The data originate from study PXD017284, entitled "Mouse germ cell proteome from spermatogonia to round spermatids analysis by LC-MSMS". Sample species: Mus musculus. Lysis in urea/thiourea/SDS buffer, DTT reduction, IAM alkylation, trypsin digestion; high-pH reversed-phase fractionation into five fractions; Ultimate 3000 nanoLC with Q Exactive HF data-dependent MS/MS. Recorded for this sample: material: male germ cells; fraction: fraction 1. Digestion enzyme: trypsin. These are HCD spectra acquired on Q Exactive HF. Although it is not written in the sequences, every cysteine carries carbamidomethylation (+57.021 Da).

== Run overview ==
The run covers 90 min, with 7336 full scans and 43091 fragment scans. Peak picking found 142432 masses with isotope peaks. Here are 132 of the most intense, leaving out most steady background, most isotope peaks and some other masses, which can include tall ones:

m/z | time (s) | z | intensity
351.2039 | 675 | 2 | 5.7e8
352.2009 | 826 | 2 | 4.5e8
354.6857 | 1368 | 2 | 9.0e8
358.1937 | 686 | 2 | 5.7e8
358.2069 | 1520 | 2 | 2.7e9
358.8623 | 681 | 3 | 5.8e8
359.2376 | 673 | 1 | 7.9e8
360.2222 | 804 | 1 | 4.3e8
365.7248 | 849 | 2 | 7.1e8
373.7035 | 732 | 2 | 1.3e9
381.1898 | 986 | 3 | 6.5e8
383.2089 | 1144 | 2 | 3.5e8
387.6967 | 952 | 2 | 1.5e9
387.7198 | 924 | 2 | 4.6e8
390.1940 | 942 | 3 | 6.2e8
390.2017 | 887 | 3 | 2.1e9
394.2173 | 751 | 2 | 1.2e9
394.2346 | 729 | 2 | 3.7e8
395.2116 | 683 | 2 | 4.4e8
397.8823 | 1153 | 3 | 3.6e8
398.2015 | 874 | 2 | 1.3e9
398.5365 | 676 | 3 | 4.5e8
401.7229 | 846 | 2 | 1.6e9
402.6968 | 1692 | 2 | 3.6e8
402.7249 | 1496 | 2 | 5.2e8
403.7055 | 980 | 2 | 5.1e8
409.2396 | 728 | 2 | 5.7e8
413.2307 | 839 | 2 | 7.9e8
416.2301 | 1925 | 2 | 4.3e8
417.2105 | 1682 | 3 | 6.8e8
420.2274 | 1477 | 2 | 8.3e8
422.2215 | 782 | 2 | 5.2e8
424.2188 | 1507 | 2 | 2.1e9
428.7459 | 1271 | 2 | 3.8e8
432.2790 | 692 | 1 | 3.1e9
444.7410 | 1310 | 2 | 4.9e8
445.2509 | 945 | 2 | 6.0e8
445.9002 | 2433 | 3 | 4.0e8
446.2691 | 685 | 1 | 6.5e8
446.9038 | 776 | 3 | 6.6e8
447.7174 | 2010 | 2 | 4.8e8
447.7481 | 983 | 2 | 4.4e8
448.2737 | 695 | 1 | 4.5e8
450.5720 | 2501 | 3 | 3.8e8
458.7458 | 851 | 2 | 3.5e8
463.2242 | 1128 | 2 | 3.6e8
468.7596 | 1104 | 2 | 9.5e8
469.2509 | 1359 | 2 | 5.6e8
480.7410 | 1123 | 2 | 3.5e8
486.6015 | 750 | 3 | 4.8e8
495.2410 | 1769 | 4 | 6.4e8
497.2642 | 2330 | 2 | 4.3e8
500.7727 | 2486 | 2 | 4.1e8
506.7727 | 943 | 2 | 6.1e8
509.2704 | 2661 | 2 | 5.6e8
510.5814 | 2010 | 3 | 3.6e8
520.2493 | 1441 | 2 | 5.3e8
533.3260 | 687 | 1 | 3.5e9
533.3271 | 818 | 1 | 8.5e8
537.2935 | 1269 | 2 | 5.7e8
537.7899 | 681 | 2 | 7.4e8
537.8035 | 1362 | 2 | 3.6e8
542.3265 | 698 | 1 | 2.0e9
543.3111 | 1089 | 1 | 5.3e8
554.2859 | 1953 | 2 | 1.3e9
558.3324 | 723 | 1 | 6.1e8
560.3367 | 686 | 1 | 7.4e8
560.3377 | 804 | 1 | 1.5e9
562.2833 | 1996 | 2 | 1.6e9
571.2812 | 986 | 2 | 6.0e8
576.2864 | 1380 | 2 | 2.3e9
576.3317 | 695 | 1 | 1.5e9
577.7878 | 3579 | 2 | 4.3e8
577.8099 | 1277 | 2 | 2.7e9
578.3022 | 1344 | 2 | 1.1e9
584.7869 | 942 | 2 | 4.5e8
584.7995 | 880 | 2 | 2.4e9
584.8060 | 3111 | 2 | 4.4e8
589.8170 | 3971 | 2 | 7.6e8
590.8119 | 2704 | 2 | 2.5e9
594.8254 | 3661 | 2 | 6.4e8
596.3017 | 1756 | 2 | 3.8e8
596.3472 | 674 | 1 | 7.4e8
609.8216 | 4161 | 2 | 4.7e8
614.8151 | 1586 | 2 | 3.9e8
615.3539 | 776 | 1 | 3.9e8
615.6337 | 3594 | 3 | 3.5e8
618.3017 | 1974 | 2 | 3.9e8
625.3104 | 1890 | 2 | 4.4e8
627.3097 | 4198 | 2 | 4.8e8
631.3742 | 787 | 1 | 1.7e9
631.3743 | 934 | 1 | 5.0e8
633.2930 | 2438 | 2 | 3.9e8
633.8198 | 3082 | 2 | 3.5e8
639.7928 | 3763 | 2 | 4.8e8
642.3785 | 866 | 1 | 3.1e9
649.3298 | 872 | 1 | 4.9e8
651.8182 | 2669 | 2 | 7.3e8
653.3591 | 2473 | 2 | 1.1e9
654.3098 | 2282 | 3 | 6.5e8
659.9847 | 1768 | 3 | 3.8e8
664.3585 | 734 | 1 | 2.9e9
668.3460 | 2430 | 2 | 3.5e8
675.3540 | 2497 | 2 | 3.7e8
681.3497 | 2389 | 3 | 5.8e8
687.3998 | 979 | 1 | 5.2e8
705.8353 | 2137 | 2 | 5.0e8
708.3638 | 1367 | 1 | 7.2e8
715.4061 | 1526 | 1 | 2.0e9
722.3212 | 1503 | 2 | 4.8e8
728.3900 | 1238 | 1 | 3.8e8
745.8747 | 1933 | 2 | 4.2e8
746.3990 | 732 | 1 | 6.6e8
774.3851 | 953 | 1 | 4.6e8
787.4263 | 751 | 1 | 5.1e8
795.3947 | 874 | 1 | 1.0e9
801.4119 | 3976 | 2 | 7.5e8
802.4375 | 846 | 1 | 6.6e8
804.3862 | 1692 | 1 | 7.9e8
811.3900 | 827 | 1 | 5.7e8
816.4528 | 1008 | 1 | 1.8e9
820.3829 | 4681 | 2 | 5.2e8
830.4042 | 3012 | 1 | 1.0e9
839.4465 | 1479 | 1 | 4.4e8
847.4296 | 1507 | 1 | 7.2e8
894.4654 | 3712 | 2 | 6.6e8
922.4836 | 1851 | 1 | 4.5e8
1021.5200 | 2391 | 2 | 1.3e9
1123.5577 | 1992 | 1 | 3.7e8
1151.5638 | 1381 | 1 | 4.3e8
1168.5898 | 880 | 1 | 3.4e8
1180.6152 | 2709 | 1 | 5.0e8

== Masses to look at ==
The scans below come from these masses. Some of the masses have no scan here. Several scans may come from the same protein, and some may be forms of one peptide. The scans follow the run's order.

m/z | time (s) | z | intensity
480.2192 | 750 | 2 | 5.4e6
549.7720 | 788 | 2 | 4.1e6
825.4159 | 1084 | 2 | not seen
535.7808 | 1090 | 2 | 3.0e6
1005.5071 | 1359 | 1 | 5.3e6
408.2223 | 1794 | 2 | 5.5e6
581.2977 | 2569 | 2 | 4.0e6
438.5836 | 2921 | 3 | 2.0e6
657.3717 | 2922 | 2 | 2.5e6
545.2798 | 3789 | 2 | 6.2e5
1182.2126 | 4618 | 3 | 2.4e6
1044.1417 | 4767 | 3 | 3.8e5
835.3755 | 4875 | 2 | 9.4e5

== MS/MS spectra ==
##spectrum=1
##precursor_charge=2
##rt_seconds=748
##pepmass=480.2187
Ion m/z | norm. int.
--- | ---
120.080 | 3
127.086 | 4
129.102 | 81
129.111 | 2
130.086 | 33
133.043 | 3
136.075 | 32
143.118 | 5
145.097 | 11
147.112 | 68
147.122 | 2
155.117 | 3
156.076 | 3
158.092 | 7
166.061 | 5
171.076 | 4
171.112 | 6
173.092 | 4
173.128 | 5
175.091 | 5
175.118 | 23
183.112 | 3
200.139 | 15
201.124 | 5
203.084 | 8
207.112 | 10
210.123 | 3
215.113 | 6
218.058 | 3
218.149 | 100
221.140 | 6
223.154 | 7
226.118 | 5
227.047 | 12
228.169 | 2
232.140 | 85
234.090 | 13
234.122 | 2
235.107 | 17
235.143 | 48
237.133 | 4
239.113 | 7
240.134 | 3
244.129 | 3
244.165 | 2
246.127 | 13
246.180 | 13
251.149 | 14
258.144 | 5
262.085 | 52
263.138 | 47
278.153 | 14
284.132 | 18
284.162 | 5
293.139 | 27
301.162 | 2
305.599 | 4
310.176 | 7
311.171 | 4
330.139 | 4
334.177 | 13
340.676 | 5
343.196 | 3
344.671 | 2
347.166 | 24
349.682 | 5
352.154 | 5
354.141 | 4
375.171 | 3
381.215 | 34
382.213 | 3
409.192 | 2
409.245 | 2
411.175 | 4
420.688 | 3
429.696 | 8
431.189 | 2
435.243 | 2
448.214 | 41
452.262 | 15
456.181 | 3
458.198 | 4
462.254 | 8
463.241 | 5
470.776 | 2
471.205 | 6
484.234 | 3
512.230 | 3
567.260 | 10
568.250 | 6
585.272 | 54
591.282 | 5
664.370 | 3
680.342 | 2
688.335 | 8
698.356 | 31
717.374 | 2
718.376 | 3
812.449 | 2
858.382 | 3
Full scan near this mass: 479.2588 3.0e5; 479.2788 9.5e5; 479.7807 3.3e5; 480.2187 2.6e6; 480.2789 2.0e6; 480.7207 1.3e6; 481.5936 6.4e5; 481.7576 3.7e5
Peak identities:
- y1, 175.118
- y2, 232.140
- y3, 347.166
- y4, 448.214
- y5, 585.272
- y5++, 293.139
- y6, 698.356
- y6++, 349.682
- y7, 858.382
- y7++, 429.696
- b2, 262.085
- b3, 375.171
- b4, 512.230
- y1-NH3, 158.092
- y2-NH3, 215.113
- y3-NH3, 330.139
- y4-NH3, 431.189
- y5-H2O, 567.260
- y5-NH3, 568.250
- y5-H2O++, 284.132
- y6-H2O, 680.342
- y6-H2O++, 340.676
- y7-H2O++, 420.688
- a2, 234.090
- a4, 484.234
- HTN(deam) internal, 354.141
- immonium C(cam), 133.043
Sequences that fit: {"TCIHTN(deam)GR": "99%"}
Source protein: Cathepsin B (Ctsb, P10605)

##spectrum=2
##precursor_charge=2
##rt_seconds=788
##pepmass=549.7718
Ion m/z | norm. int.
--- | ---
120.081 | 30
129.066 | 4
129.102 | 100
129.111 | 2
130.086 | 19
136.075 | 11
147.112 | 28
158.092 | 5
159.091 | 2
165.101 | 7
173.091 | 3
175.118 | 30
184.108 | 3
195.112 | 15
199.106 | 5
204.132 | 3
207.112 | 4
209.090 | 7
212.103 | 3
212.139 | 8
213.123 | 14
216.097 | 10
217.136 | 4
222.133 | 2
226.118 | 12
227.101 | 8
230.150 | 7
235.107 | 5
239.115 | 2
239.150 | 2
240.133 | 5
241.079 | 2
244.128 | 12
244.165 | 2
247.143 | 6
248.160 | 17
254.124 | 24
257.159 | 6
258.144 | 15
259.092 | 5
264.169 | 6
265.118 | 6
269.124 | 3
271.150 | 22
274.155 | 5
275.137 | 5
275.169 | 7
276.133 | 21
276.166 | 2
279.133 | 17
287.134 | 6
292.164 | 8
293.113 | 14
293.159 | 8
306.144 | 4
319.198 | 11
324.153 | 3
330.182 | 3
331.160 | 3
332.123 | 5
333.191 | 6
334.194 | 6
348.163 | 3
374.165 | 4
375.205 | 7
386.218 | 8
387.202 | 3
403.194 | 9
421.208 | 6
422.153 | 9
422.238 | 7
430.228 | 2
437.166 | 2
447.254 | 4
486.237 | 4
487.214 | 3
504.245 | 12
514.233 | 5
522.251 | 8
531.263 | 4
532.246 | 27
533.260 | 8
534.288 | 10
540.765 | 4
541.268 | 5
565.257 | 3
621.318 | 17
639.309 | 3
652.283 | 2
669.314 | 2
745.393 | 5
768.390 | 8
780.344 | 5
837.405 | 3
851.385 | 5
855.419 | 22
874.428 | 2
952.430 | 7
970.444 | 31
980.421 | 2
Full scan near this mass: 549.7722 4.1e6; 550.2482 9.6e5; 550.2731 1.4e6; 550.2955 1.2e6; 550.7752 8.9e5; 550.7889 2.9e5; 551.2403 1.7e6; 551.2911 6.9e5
Peak identities:
- y1, 147.112
- y2, 248.160
- y3, 319.198
- y4, 447.254
- y5, 534.288
- y6, 621.318
- y7, 768.390
- y8, 855.419
- y9, 970.444
- b2, 244.128
- b3, 331.160
- b5, 565.257
- b6, 652.283
- b7, 780.344
- b8, 851.385
- b9, 952.430
- y1-H2O, 129.102
- y1-NH3, 130.086
- y2-H2O, 230.150
- y4-NH3, 430.228
- y8-H2O, 837.405
- b2-H2O, 226.118
- b2-NH3, 227.101
- precursor-H2O++, 540.765
- precursor-NH3++, 541.268
- SQA-H2O internal, 269.124
- SQA internal, 287.134
- SSQA internal, 374.165
- DSFS internal, 437.166
- immonium F, 120.081
Sequences that fit: {"KDSFSSQATK": "99%"}
Source protein: WD repeat-containing protein 91 (Wdr91, Q7TMQ7)

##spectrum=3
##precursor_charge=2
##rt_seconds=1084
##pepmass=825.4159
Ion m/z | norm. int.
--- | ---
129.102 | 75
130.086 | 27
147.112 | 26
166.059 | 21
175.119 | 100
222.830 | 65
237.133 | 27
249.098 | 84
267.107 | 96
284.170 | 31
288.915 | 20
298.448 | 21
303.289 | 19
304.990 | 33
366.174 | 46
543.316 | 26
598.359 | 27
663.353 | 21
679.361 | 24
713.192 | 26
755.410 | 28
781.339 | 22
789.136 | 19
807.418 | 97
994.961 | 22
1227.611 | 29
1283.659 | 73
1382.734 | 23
Peak identities:
- y1, 147.112
- y6, 755.410
- y12, 1283.659
- y13, 1382.734
- b2, 267.107
- b3, 366.174
- b8, 781.339
- y1-H2O, 129.102
- y1-NH3, 130.086
- b2-H2O, 249.098
- b12-NH3, 1227.611
- HV internal, 237.133
Sequences that fit: {"EHVGPSSSLPPREEK picked at isotope +1": "90%"}
Source protein: Histone deacetylase complex subunit SAP130 (Sap130, Q8BIH0)

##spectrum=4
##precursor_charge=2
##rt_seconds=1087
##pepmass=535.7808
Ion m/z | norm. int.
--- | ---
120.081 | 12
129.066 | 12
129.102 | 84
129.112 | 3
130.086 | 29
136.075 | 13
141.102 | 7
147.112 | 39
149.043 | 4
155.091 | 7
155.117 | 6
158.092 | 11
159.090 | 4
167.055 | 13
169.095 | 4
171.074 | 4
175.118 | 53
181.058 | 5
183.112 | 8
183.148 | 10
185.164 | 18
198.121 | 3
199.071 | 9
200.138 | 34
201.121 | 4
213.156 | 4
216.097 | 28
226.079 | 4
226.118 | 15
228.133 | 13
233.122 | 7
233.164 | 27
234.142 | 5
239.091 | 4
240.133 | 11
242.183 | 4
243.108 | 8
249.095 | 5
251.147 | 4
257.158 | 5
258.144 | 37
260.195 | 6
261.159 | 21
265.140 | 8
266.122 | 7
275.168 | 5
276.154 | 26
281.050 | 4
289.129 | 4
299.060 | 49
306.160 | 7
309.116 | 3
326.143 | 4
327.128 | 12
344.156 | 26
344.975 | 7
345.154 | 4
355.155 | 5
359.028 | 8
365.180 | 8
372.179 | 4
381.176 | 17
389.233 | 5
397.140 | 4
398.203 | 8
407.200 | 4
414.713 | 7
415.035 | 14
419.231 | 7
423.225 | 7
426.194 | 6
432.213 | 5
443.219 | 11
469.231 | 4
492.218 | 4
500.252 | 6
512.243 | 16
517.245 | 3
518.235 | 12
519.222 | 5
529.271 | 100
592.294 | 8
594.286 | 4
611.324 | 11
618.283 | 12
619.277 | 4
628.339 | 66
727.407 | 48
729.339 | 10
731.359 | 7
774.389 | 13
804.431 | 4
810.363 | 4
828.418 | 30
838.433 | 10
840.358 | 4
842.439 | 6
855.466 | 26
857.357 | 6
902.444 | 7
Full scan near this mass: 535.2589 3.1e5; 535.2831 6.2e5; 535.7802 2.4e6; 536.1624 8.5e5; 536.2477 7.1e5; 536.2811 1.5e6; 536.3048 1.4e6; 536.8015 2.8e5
Peak identities:
- y1, 175.118
- y4, 529.271
- y4++, 265.140
- y5, 628.339
- y6, 727.407
- y7, 855.466
- b2, 216.097
- b3, 344.156
- b4, 443.219
- y1-NH3, 158.092
- y4-NH3, 512.243
- y5-NH3++, 306.160
- y7-NH3, 838.433
- y7-H2O++, 419.231
- b2-NH3, 199.071
- b3-H2O, 326.143
- b3-NH3, 327.128
- b4-NH3, 426.194
- immonium R, 129.112
Sequences that fit: {"TNQVVPQER": "99%"}
Source protein: E3 ubiquitin-protein ligase RNF216 (Rnf216, P58283)

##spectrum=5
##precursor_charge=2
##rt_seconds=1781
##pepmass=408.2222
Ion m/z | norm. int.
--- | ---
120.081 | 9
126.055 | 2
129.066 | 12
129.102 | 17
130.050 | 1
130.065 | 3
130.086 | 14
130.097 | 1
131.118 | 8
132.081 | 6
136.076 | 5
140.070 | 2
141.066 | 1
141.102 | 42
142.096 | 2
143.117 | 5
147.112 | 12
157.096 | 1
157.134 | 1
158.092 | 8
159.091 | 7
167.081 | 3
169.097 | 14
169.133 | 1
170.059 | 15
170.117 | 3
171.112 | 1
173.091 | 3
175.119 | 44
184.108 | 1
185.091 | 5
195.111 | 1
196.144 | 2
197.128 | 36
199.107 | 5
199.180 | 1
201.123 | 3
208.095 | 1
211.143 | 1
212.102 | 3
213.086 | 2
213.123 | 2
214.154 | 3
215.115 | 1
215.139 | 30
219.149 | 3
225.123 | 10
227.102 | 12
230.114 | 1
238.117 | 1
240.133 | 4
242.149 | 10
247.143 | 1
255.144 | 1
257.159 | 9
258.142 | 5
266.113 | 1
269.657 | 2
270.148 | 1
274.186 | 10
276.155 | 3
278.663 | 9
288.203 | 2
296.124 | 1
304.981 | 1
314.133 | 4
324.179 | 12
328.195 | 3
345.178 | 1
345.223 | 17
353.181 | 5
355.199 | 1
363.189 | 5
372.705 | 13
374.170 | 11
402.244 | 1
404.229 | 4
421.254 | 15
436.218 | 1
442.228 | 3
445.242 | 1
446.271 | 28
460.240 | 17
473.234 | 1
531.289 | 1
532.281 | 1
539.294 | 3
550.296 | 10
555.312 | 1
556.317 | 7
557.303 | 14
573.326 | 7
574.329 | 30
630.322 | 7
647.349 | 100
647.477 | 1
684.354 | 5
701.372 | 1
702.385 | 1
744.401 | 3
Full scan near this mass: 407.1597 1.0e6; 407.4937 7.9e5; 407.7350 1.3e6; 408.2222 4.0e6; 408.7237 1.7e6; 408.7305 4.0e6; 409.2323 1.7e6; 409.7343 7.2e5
Peak identities:
- y1, 175.119
- y2, 274.186
- y3, 421.254
- y4, 550.296
- y5, 647.349
- y5++, 324.179
- y6, 744.401
- y6++, 372.705
- b2, 169.097
- y1-NH3, 158.092
- y2-NH3, 257.159
- y3-NH3, 404.229
- y4-H2O, 532.281
- y5-NH3, 630.322
- a2, 141.102
- PEF internal, 374.170
- PEFV internal, 473.234
- immonium F, 120.081
Sequences that fit: {"APPEFVR": "99%"}
Source protein: PRKR-interacting protein 1 (Prkrip1, Q9CWV6)

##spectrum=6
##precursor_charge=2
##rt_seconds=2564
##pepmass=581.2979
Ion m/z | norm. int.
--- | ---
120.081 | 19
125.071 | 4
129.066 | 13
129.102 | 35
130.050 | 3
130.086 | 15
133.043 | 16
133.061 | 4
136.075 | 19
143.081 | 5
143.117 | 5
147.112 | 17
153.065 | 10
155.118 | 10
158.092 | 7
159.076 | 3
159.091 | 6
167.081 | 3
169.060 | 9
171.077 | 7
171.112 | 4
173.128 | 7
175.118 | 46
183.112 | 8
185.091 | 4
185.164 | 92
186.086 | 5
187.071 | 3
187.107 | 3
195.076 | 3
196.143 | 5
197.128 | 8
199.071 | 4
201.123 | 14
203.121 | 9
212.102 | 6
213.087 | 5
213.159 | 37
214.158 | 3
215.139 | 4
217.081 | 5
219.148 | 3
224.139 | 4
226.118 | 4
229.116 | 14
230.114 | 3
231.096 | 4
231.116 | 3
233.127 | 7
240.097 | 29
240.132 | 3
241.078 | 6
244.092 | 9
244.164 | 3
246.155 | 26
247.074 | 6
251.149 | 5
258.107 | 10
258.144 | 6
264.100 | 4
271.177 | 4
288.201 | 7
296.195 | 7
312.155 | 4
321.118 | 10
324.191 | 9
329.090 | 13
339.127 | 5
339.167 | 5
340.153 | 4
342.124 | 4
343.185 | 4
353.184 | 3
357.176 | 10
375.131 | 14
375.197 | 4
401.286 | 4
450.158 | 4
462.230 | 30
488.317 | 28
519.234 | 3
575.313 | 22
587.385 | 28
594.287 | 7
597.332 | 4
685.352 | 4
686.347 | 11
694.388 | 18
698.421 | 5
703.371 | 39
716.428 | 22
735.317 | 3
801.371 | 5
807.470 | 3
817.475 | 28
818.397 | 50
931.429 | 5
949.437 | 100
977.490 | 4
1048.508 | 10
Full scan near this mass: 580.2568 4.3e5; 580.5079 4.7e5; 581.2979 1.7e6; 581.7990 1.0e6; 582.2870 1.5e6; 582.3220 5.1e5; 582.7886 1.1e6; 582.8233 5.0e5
Peak identities:
- y1, 175.118
- y2, 246.155
- y3, 375.197
- y4, 462.230
- y5, 575.313
- y6, 703.371
- y7, 818.397
- y8, 949.437
- y9, 1048.508
- b2, 213.159
- y1-NH3, 158.092
- y6-NH3, 686.347
- y6-H2O++, 343.185
- y7-NH3, 801.371
- y8-H2O, 931.429
- a2, 185.164
- IS-CO internal, 173.128
- IS-H2O internal, 183.112
- SE-H2O internal, 199.071
- IS internal, 201.123
- VM-CO internal, 203.121
- SE internal, 217.081
- VM internal, 231.116
- DQ internal, 244.092
- MD internal, 247.074
- DQI internal, 357.176
- MDQ internal, 375.131
Sequences that fit: {"LVMDQISEAR": "99%"}
Source protein: Histone deacetylase complex subunit SAP130 (Sap130, Q8BIH0)
Apparently also in the isolation window: EGCTEVSLLR/2 at m/z 582.29, with b2 187.071, y2 288.201, y3 401.286, y4 488.317, y5 587.385, y6 716.428, y7 817.475

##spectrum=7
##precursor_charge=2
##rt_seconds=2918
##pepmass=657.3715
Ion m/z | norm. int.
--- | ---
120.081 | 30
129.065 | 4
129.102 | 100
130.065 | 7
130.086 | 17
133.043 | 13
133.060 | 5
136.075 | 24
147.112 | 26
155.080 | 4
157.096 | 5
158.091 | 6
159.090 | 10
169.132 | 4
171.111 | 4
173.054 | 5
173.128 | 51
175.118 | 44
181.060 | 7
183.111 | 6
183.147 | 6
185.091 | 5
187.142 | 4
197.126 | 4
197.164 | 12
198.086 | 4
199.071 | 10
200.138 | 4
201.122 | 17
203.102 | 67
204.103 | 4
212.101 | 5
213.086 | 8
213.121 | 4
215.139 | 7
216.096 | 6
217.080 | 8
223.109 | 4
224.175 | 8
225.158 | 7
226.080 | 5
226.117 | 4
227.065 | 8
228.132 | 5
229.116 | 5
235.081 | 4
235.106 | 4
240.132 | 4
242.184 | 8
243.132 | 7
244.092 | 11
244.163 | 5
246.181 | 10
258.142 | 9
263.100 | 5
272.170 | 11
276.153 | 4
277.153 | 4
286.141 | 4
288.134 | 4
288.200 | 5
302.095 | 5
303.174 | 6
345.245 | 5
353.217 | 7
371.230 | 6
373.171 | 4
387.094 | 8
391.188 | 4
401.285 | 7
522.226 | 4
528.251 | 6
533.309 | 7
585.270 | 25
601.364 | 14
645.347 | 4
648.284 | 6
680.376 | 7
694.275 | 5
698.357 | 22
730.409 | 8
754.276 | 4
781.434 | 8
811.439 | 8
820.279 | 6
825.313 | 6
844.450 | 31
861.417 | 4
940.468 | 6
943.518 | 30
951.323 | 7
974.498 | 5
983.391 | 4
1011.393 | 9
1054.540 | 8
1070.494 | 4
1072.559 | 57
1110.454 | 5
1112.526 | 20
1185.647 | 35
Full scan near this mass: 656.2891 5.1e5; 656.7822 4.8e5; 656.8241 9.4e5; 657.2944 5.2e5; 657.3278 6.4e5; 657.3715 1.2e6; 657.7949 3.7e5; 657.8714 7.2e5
Peak identities:
- y1, 175.118
- y2, 288.200
- y3, 401.285
- y5, 601.364
- y6, 730.409
- y7, 844.450
- y8, 943.518
- y9, 1072.559
- y10, 1185.647
- b2, 242.184
- b3, 371.230
- y1-NH3, 158.091
- y9-H2O, 1054.540
- b2-H2O, 224.175
- b2-NH3, 225.158
- b3-H2O, 353.217
Sequences that fit: {"KLEVNEAELLR": "99%"}
Source protein: Caveolae-associated protein 1 (Cavin1, O54724)

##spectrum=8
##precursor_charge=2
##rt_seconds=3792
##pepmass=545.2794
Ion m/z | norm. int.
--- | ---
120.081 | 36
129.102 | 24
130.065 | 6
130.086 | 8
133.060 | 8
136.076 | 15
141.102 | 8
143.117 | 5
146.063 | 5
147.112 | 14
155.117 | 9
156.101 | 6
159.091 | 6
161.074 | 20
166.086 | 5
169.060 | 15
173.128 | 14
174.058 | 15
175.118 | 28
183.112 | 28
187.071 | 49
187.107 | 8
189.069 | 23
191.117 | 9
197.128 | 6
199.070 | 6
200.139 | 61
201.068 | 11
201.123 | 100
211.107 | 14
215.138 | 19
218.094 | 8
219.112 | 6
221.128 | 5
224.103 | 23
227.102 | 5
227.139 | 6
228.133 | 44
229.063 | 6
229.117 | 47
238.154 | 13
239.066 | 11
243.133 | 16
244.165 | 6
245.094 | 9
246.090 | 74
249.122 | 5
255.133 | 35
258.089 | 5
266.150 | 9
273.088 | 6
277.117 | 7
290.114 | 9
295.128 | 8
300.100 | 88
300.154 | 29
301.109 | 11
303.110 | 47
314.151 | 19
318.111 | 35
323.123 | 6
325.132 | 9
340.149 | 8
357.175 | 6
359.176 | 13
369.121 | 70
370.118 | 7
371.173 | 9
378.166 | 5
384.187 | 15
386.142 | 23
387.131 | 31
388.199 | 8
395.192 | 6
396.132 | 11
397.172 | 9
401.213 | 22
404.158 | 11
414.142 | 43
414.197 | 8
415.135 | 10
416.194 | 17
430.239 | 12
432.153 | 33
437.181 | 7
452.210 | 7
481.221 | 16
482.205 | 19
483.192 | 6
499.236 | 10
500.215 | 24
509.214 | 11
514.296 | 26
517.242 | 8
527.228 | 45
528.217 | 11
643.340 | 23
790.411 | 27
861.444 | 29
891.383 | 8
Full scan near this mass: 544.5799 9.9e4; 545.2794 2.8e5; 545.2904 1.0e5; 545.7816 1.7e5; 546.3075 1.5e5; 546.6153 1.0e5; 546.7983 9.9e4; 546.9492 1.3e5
Peak identities:
- y1, 175.118
- y3, 401.213
- y4, 514.296
- y5, 643.340
- y6, 790.411
- y7, 861.444
- b2, 229.117
- b3, 300.154
- y3-NH3, 384.187
- b2-H2O, 211.107
- a2, 201.123
- immonium F, 120.081
Sequences that fit: {"DLAFEIPER": "99%"}
Source protein: KAT8 regulatory NSL complex subunit 3 (Kansl3, A2RSY1)

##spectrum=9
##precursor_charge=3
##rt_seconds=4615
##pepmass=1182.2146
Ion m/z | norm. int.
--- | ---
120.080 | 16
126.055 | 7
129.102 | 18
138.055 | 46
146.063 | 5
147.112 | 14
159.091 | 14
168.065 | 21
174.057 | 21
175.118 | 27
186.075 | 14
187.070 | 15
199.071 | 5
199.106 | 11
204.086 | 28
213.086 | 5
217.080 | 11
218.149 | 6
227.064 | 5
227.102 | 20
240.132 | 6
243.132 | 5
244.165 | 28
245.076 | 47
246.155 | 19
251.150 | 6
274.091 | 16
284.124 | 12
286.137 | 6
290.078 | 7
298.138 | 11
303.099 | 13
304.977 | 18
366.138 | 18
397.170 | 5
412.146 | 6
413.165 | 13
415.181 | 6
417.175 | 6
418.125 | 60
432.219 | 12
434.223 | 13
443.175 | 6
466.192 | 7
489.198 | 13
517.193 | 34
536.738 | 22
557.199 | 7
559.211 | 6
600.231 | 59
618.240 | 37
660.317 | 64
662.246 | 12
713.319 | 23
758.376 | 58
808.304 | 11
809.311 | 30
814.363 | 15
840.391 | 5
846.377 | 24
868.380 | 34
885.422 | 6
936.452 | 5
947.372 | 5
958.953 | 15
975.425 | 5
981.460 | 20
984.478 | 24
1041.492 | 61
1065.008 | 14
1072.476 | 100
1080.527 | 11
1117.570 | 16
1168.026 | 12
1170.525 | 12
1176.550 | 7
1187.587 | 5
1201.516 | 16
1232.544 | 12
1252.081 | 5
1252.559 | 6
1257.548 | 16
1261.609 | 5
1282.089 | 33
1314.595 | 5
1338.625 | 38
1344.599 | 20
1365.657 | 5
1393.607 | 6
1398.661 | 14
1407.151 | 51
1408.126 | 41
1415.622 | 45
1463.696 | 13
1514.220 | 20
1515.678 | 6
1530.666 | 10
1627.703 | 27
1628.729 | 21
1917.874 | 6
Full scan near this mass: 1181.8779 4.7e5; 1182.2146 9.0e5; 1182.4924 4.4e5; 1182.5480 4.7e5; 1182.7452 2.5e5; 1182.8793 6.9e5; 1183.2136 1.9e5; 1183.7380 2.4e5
Peak identities: no assignments
Sequences that fit: unassigned

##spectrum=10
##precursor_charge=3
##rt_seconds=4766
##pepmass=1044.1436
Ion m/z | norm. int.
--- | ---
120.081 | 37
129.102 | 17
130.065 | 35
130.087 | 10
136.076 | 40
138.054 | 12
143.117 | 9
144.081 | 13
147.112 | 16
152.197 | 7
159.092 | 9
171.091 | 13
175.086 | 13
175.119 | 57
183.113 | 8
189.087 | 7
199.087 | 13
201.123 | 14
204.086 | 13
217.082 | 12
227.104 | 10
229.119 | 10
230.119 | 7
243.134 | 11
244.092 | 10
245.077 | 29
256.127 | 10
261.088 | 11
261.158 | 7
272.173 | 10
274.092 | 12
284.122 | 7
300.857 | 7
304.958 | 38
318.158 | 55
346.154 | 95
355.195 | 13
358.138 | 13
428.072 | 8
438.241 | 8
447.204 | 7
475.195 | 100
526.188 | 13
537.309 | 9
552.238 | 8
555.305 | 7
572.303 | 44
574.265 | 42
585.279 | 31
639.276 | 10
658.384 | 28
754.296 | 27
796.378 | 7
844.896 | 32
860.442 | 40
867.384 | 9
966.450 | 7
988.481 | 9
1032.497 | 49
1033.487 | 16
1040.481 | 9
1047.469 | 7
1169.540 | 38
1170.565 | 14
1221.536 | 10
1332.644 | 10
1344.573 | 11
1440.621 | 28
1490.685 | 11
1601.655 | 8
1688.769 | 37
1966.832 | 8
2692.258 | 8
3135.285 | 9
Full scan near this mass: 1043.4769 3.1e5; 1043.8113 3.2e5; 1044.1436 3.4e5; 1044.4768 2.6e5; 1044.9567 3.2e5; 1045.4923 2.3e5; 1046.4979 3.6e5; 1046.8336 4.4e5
Peak identities: no assignments
Sequences that fit: none found

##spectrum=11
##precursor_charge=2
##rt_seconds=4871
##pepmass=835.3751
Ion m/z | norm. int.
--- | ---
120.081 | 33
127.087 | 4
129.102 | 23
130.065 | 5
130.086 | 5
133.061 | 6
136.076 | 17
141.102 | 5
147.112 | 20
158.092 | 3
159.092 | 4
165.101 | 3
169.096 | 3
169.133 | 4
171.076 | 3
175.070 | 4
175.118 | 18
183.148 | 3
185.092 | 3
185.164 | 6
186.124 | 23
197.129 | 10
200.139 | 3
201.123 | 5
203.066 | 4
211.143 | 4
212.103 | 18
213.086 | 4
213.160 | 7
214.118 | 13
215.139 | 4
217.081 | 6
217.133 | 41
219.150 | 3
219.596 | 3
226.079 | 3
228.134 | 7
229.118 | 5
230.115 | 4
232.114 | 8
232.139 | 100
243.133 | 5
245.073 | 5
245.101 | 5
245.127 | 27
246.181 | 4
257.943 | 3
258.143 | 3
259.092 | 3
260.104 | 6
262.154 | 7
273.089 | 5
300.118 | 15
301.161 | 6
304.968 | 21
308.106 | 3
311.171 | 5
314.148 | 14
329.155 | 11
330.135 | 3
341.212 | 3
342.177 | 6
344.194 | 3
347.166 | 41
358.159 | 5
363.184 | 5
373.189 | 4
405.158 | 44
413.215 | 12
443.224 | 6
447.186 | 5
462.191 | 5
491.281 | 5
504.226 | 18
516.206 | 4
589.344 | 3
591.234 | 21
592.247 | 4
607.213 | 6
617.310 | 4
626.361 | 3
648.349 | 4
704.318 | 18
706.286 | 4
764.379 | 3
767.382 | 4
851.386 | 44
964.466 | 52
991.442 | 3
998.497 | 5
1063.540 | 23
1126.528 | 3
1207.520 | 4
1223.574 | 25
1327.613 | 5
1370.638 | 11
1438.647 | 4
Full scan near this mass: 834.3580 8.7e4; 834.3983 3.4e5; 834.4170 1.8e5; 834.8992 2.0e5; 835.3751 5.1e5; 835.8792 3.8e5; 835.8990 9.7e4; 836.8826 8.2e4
Peak identities:
- y1, 175.118
- y2, 232.139
- y3, 347.166
- y4, 462.191
- y5, 591.234
- y6, 704.318
- y7, 851.386
- y8, 964.466
- y9, 1063.540
- y10, 1223.574
- y11, 1370.638
- b2, 203.066
- b3, 300.118
- b4, 447.186
- b5, 607.213
- b6, 706.286
- y1-NH3, 158.092
- y3-H2O, 329.155
- y3-NH3, 330.135
- a2, 175.070
- DP-CO internal, 185.092
- VL-CO internal, 185.164
- DP internal, 213.086
- VL internal, 213.160
- IE-CO internal, 215.139
- PF-CO internal, 217.133
- IE internal, 243.133
- PF internal, 245.127
- CV internal, 260.104
- FC internal, 308.106
- IED internal, 358.159
- CVL internal, 373.189
- PFC internal, 405.158
- PFCV internal, 504.226
- PFCVL internal, 617.310
- PFCVLF internal, 764.379
- immonium F, 120.081
Sequences that fit: {"SDPFCVLFIEDN(deam)GR": "99%"}
Source protein: Copine-2 (Cpne2, P59108)

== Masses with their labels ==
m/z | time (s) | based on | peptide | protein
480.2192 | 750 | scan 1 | TCIHTN(deam)GR | Ctsb
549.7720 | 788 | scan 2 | KDSFSSQATK | Wdr91
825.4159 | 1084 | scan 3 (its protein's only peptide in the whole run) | EHVGPSSSLPPREEK picked at isotope +1 | Sap130 (rests on one peptide)
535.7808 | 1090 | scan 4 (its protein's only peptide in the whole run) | TNQVVPQER | Rnf216 (rests on one peptide)
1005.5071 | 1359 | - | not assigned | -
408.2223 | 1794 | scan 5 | APPEFVR | Prkrip1
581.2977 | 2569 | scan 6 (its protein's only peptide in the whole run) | LVMDQISEAR | Sap130 (rests on one peptide)
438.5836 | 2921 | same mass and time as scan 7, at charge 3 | KLEVNEAELLR | Cavin1
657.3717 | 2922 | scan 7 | KLEVNEAELLR | Cavin1
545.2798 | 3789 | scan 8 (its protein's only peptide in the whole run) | DLAFEIPER | Kansl3 (rests on one peptide)
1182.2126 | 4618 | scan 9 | not assigned | -
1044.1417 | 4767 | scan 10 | not assigned | -
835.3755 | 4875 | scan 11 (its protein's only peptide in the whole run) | SDPFCVLFIEDN(deam)GR | Cpne2 (rests on one peptide)

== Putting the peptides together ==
- Scans 3 and 6: 2 peptides of Histone deacetylase complex subunit SAP130 (Sap130, Q8BIH0). These scans cover residues 52-66 and 1013-1022 of its 1057 residues.